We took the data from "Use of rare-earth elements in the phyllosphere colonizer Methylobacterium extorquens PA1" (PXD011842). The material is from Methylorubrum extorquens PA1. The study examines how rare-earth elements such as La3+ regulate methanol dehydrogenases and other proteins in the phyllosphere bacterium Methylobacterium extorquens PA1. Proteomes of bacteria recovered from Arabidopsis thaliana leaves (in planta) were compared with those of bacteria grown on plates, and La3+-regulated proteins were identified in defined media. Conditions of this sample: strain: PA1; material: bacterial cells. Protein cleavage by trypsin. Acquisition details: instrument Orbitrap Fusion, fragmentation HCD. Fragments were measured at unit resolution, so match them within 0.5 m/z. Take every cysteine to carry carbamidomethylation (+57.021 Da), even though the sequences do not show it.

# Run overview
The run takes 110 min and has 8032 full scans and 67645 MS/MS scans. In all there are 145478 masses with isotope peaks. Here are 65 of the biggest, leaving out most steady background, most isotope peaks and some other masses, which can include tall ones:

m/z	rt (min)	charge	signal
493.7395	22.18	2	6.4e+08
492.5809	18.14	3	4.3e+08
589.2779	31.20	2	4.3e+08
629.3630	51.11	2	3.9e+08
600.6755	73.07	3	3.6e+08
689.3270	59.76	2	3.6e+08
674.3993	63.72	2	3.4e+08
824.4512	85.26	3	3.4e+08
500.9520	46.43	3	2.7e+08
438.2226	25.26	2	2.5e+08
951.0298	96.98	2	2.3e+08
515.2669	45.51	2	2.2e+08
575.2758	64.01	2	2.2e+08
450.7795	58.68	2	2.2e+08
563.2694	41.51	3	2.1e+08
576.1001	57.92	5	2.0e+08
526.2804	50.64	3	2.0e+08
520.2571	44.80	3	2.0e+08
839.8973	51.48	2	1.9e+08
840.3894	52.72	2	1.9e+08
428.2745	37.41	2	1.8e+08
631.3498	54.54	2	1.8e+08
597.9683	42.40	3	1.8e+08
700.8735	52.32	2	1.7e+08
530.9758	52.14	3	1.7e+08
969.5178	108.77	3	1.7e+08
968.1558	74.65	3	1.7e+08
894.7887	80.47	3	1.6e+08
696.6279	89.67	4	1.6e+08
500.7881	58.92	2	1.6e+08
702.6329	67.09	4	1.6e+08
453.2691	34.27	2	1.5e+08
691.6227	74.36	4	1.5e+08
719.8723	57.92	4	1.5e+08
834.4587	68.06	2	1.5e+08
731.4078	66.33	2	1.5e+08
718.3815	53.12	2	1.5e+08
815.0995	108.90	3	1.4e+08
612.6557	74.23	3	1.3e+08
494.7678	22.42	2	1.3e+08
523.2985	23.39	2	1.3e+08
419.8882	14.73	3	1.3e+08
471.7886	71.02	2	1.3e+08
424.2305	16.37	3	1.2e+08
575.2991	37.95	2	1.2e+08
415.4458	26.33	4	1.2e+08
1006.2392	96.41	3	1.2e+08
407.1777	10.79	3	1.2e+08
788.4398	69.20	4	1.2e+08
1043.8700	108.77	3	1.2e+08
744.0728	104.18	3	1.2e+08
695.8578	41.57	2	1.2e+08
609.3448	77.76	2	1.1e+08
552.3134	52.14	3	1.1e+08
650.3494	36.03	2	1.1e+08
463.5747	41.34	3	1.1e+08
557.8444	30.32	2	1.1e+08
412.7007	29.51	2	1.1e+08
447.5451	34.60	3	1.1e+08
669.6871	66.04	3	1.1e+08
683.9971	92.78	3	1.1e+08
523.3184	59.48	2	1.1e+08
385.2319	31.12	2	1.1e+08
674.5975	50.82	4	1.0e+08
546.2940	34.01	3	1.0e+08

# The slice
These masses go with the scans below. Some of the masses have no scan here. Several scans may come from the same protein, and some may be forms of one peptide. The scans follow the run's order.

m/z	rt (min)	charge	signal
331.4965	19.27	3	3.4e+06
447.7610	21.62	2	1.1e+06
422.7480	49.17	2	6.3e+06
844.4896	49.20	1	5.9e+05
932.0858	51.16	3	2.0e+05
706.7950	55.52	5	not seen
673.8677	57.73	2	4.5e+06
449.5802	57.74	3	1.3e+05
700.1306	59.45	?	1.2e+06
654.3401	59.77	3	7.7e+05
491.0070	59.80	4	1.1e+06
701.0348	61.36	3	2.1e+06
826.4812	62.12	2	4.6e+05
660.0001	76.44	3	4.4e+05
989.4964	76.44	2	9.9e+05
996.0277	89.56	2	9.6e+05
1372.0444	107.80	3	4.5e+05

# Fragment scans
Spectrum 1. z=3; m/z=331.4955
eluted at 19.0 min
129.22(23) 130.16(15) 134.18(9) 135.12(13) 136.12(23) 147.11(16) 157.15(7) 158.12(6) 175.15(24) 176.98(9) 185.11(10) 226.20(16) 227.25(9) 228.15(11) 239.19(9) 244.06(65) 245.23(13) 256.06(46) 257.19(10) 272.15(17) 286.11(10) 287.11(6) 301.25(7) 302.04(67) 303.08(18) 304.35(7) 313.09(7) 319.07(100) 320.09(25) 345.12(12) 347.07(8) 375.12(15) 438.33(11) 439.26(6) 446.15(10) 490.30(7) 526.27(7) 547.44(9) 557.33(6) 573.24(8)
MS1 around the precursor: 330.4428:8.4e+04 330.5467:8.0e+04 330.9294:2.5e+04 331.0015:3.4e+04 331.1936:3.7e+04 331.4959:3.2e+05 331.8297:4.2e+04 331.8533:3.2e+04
Interpreted peaks: none made
Candidate sequences: none found

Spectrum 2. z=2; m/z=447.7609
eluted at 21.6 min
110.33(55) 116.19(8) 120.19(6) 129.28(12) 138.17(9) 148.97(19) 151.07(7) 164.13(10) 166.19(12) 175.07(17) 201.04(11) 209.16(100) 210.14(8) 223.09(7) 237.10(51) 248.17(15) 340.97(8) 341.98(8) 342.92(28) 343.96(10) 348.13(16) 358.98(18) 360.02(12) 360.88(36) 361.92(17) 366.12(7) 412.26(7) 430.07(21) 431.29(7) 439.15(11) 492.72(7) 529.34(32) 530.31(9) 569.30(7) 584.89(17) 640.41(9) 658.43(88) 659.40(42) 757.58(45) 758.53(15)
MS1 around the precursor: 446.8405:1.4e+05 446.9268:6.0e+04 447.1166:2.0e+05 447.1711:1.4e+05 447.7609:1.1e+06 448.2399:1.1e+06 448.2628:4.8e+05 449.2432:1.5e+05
Interpreted peaks:
175.07 y1 +R
529.34 y5
658.43 y6 +E
757.58 y7 +V
237.10 b2 +HV
366.12 b3 +E
360.88 b7++
640.41 y6-H2O
348.13 b3-H2O
209.16 a2
530.31 y5 isotope
659.40 y6 isotope
758.53 y7 isotope
Candidate sequences:
1. HVEAGLLR, probability 99%
Protein: non-specific serine/threonine protein kinase (TK0001_1349, A0A2N9AKQ6, Methylorubrum extorquens)

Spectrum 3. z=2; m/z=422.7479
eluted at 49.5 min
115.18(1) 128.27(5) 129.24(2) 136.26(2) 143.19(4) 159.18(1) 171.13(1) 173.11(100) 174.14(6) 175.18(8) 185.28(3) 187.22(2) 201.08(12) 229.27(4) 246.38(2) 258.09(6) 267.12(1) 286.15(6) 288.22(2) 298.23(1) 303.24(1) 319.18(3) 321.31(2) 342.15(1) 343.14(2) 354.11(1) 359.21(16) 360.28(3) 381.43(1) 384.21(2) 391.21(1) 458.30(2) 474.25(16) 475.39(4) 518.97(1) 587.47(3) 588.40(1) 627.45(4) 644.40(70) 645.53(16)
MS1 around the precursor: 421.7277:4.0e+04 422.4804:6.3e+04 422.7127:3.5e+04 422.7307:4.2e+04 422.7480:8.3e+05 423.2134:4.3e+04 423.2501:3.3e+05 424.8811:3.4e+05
Interpreted peaks:
175.18 y1 +R
359.21 y3 +LA
474.25 y4 +D
587.47 y5 +L
644.40 y6 +G
201.08 b2 +SI
258.09 b3 +G
627.45 y6-NH3
173.11 a2
360.28 y3 isotope
475.39 y4 isotope
588.40 y5 isotope
645.53 y6 isotope
Candidate sequences:
1. SIGLDLAR, probability 99%
Protein: non-specific serine/threonine protein kinase (TK0001_1349, A0A2N9AKQ6, Methylorubrum extorquens)

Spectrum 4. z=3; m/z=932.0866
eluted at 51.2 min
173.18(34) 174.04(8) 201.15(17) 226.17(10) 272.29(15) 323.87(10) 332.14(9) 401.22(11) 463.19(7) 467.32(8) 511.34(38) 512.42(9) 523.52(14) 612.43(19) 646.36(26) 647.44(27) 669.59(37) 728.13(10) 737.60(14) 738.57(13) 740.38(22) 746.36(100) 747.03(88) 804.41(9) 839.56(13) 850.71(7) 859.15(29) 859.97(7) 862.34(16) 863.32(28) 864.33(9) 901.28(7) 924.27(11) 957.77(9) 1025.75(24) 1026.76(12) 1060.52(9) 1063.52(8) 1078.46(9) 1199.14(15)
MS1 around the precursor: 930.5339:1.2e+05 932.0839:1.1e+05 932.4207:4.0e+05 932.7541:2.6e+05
Interpreted peaks:
272.29 y2 +PR
511.34 y5 +PAA
612.43 y6 +T
740.38 y7 +Q
839.56 y8 +V
1025.75 y10 +GE
669.59 y13++ +PSQ
746.36 y15++ +PG
859.15 y17++ +PQ
463.19 b4
863.32 b8
1078.46 b11 +AGS
737.60 y15-H2O++
850.71 y17-NH3++
957.77 y20-H2O++
201.15 b2-H2O
1060.52 y22++ or b11-H2O
512.42 y5 isotope
864.33 b8 isotope
1026.76 y10 isotope
Candidate sequences:
1. MSEDPDGMAGSPQPGPSQGEVQTPAAPR, probability 90%
Protein: tRNA threonylcarbamoyladenosine biosynthesis protein TsaE (tsaE, A0AAX3WDT5, Methylorubrum extorquens)

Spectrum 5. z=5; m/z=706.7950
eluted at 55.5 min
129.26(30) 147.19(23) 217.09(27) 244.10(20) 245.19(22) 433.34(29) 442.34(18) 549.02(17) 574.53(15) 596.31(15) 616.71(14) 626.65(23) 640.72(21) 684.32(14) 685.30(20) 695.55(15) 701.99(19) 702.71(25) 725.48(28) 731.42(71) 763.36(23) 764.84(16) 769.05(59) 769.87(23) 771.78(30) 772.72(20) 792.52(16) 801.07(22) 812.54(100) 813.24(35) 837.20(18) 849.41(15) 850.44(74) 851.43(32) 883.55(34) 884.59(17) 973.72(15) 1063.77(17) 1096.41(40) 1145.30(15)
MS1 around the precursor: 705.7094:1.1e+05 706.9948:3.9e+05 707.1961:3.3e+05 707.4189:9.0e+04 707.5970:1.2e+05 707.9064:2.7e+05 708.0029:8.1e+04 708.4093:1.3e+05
Interpreted peaks:
147.19 y1 +K
763.36 y7
1063.77 y10 +DGK
596.31 y11++ +K
771.78 y15++
1096.41 y21++
731.42 y21+++
769.05 y22+++ +I
850.44 y24+++ +LM
812.54 b8
883.55 b9 +A
442.34 b9++
129.26 y1-H2O
884.59 b9 isotope
Candidate sequences:
1. LVKPSGETAVLMISPPRPDGPPVKDGKPYSAVVK, probability 90%
Protein: tRNA threonylcarbamoyladenosine biosynthesis protein TsaE (tsaE, A0AAX3WDT5, Methylorubrum extorquens)

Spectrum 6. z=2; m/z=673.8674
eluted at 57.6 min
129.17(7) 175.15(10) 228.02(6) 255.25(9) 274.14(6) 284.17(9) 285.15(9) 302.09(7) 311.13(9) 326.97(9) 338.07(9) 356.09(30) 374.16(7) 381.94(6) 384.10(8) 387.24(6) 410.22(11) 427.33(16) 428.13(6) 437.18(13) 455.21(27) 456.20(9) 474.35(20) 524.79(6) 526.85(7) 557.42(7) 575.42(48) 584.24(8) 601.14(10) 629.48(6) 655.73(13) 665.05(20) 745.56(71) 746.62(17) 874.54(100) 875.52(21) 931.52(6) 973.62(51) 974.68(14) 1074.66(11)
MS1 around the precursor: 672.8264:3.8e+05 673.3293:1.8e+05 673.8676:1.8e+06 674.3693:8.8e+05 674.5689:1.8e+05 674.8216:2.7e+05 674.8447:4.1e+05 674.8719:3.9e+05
Interpreted peaks:
175.15 y1 +R
274.14 y2 +V
387.24 y3 +L
474.35 y4 +S
575.42 y5 +T
745.56 y7 +AV
874.54 y8 +E
973.62 y9 +V
1074.66 y10 +T
129.17 b2 +AG
374.16 b5 +SGT
557.42 y5-H2O
629.48 y13-H2O++
255.25 b4-H2O
356.09 b5-H2O
455.21 b6-H2O
584.24 b7-H2O
665.05 precursor-H2O++
456.20 b6-H2O isotope
746.62 y7 isotope
875.52 y8 isotope
974.68 y9 isotope
Candidate sequences:
1. AGSGTVEAVTSLVR, probability 99%
Protein: Tryptophan synthase alpha chain (trpA, A9VWE9, Methylorubrum extorquens)

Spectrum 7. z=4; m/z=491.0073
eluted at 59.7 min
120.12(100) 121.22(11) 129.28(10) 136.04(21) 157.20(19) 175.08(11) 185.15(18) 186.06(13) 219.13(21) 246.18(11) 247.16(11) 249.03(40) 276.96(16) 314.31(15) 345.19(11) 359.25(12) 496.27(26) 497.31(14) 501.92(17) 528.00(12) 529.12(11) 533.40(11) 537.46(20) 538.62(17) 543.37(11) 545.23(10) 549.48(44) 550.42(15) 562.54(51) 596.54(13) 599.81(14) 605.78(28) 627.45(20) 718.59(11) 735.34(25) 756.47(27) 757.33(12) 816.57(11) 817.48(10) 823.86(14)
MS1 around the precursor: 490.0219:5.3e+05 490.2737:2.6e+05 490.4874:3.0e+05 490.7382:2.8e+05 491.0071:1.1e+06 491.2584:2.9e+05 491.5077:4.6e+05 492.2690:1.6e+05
Interpreted peaks:
175.08 y1 +R
246.18 y2 +A
359.25 y3 +L
496.27 y4 +H
627.45 y5 +M
314.31 y5++
756.47 y6 +E
545.23 y9++ +YGL
562.54 y15+++
276.96 b2 +FE
596.54 b16+++
157.20 y1-H2O
249.03 a2
120.12 Imm-F
136.04 Imm-Y
757.33 y6 isotope
Candidate sequences:
1. FEAARPSLYGLEMHLAR, probability 99%
Protein: non-specific serine/threonine protein kinase (TK0001_1349, A0A2N9AKQ6, Methylorubrum extorquens)

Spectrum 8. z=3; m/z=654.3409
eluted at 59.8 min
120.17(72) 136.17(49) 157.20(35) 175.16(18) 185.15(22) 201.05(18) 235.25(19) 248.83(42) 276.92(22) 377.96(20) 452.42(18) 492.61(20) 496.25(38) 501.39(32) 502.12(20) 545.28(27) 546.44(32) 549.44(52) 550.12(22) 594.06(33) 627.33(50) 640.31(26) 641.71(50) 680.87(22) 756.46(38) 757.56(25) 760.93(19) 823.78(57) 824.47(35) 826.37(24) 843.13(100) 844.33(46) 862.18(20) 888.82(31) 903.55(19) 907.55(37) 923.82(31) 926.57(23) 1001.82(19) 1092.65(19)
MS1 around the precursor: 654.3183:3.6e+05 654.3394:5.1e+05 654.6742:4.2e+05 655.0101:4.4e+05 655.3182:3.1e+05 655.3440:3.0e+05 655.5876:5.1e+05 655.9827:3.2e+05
The same neutral mass as scan 7, at another charge and at about the same time. Recurring here: scan 7's b2, y1, y4, y5, y6 and y9++.
Interpreted peaks:
175.16 y1 +R
496.25 y4 +HLA
248.83 y4++
627.33 y5 +M
756.46 y6 +E
926.57 y8 +GL
545.28 y9++ +Y
843.13 y15++
907.55 y16++ +E
276.92 b2 +FE
1092.65 b10
157.20 y1-H2O
120.17 Imm-F
136.17 Imm-Y
Candidate sequences:
1. FEAARPSLYGLEMHLAR, probability 99%
Protein: non-specific serine/threonine protein kinase (TK0001_1349, A0A2N9AKQ6, Methylorubrum extorquens)

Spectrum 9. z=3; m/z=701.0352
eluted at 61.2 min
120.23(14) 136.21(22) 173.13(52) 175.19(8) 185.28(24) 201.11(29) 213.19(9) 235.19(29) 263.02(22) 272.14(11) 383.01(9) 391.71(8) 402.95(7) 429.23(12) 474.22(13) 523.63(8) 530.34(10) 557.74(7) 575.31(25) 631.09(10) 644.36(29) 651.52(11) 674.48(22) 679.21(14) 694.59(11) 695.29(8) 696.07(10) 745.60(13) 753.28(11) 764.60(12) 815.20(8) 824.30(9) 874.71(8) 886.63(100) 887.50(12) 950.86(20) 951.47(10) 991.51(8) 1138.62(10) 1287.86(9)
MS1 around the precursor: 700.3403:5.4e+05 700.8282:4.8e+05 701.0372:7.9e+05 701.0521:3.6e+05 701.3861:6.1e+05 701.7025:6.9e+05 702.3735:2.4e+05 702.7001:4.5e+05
Relative to scan 6, the neutral mass is about 754.36 Da heavier. The peaks in common include scan 6's y1, y4, y5, y7 and y8.
Interpreted peaks:
175.19 y1 +R
474.22 y4 +SLV
575.31 y5 +T
674.48 y6 +V
745.60 y7 +A
874.71 y8 +E
886.63 y18++
950.86 y19++ +E
201.11 b2 +SL
679.21 b14++
173.13 a2
695.29 precursor-H2O+++
Candidate sequences:
1. SLEPGDRAGSGTVEAVTSLVR, probability 90%
Protein: Tryptophan synthase alpha chain (trpA, A9VWE9, Methylorubrum extorquens)

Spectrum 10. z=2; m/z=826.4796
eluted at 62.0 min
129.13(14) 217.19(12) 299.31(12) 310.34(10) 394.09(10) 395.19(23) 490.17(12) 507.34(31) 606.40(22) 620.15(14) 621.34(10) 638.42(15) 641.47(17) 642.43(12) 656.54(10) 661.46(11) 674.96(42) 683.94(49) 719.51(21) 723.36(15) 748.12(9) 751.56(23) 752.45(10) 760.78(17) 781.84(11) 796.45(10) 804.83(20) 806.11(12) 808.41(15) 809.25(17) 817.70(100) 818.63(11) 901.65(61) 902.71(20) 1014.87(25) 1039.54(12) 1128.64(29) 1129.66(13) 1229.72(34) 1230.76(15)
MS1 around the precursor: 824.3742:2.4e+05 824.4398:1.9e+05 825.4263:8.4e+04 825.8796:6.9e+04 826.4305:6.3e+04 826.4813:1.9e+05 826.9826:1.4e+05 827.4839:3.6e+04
Interpreted peaks:
507.34 y5
606.40 y6 +V
804.83 y8 +VV
901.65 y9 +P
1014.87 y10 +L
1229.72 y12 +TN
683.94 y13++ +H
719.51 y14++ +A
638.42 b6
751.56 b7 +L
129.13 y1-H2O
395.19 a4
723.36 a7
1128.64 y11 or b11-NH3
817.70 precursor-H2O++
752.45 b7 isotope
902.71 y9 isotope
1230.76 y12 isotope
Candidate sequences:
1. ITAHTNLPVVVGFGVK, probability 99%
Protein: Tryptophan synthase alpha chain (trpA, A9VWE9, Methylorubrum extorquens)

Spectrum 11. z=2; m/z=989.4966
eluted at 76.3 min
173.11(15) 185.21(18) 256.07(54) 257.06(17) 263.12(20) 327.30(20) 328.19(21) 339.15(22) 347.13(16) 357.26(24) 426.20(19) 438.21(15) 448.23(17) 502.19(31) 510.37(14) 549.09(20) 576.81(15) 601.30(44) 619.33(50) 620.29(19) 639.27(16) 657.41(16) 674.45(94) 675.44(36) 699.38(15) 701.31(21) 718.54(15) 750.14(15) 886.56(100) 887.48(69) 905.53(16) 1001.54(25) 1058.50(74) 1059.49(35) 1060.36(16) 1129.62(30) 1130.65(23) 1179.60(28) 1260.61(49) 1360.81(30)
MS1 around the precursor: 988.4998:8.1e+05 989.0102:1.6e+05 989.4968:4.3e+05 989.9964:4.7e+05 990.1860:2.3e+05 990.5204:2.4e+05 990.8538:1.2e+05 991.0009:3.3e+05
Interpreted peaks:
347.13 y3 +SLK
448.23 y4 +T
674.45 y6 +PE
886.56 y8 +PD
1001.54 y9 +D
1058.50 y10 +G
1129.62 y11 +A
1260.61 y12 +M
256.07 b3 +AAL
619.33 b6 +VTY
718.54 b7 +V
657.41 y6-NH3
438.21 b5-H2O
601.30 b6-H2O
327.30 a4
620.29 b6 isotope
675.44 y6 isotope
887.48 y8 isotope
1059.49 y10 isotope
1130.65 y11 isotope
Candidate sequences:
1. AALVTYVMAGDPDPETSLK, probability 99%
Protein: Tryptophan synthase alpha chain (trpA, A9VWE9, Methylorubrum extorquens)

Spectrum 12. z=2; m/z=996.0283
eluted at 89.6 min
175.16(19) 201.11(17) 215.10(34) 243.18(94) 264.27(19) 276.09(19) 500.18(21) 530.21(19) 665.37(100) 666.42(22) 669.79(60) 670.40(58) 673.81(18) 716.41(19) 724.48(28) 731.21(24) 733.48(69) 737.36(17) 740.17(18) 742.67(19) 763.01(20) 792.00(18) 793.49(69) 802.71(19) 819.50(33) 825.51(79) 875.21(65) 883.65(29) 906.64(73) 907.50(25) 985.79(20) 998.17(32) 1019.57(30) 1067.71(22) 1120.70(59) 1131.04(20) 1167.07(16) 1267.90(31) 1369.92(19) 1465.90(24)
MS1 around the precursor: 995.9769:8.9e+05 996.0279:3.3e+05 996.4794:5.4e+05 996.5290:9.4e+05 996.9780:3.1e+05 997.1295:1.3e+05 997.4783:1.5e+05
Interpreted peaks:
175.16 y1 +R
665.37 y5
793.49 y6 +Q
906.64 y7 +I
1019.57 y8 +L
1120.70 y9 +T
1267.90 y10 +F
1465.90 y12 +PT
733.48 y12++
825.51 y14++ +PS
875.21 y15++ +V
243.18 b2 +LE
724.48 b7
1067.71 b10-H2O
215.10 a2
666.42 y5 isotope
907.50 y7 isotope
Candidate sequences:
1. LEVPSPTFTLIQPYETR, probability 99%
Protein: tRNA threonylcarbamoyladenosine biosynthesis protein TsaE (tsaE, A0AAX3WDT5, Methylorubrum extorquens)

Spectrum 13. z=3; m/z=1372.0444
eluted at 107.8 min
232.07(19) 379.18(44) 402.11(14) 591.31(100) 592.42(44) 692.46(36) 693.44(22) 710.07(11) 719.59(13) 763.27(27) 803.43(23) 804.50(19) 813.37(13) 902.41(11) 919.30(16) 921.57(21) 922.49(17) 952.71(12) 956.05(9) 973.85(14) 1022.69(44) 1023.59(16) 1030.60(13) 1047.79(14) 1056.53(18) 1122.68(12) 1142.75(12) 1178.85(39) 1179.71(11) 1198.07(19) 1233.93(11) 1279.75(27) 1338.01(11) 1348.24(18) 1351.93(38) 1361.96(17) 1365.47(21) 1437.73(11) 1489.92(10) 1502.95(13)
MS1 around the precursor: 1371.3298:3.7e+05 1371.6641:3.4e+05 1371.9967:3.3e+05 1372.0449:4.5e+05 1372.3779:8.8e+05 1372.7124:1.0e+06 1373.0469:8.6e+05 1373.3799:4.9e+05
Interpreted peaks:
232.07 y2 +GR
379.18 y3 +F
591.31 y5 +PD
692.46 y6 +T
763.27 y7 +A
921.57 y9 +GT
1022.69 y10 +T
1178.85 y12 +GV
1279.75 y13 +T
1056.53 b10
1338.01 b13 +LPA
1361.96 b26++
973.85 b20-H2O++
592.42 y5 isotope
1023.59 y10 isotope
1179.71 y12 isotope
Candidate sequences:
1. LATPTTDEARLPAVLANTAGFVYYVSITGVTGTATPDFGR, probability 90%
Protein: Tryptophan synthase alpha chain (trpA, A9VWE9, Methylorubrum extorquens)

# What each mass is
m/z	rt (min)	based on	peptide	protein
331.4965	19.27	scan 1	unknown	-
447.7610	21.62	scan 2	HVEAGLLR	non-specific serine/threonine protein kinase (A0A2N9AKQ6)
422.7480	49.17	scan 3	SIGLDLAR	non-specific serine/threonine protein kinase (A0A2N9AKQ6)
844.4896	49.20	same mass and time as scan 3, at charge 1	SIGLDLAR	non-specific serine/threonine protein kinase (A0A2N9AKQ6)
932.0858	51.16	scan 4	MSEDPDGMAGSPQPGPSQGEVQTPAAPR	tsaE
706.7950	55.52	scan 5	LVKPSGETAVLMISPPRPDGPPVKDGKPYSAVVK	tsaE
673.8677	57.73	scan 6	AGSGTVEAVTSLVR	trpA
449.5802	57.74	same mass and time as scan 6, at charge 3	AGSGTVEAVTSLVR	trpA
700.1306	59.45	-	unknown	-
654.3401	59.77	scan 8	FEAARPSLYGLEMHLAR	non-specific serine/threonine protein kinase (A0A2N9AKQ6)
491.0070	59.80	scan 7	FEAARPSLYGLEMHLAR	non-specific serine/threonine protein kinase (A0A2N9AKQ6)
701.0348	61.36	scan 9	SLEPGDRAGSGTVEAVTSLVR	trpA
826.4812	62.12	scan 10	ITAHTNLPVVVGFGVK	trpA
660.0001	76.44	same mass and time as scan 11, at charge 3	AALVTYVMAGDPDPETSLK	trpA
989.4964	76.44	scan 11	AALVTYVMAGDPDPETSLK	trpA
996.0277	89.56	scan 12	LEVPSPTFTLIQPYETR	tsaE
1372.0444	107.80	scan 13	LATPTTDEARLPAVLANTAGFVYYVSITGVTGTATPDFGR	trpA

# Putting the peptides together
- Scans 2, 3, 7 and 8: 3 peptides of non-specific serine/threonine protein kinase (TK0001_1349, A0A2N9AKQ6, Methylorubrum extorquens). These scans cover residues 338-370 of its 579 residues.
- Scans 4, 5 and 12: 3 peptides of tRNA threonylcarbamoyladenosine biosynthesis protein TsaE (tsaE, A0AAX3WDT5, Methylorubrum extorquens). These scans cover residues 1-28, 86-102 and 215-248 of its 542 residues.
- Scans 6, 9, 10, 11 and 13: 5 peptides of Tryptophan synthase alpha chain (trpA, A9VWE9, Methylorubrum extorquens). These scans cover residues 18-36, 154-193, 201-216 and 244-264 of its 280 residues.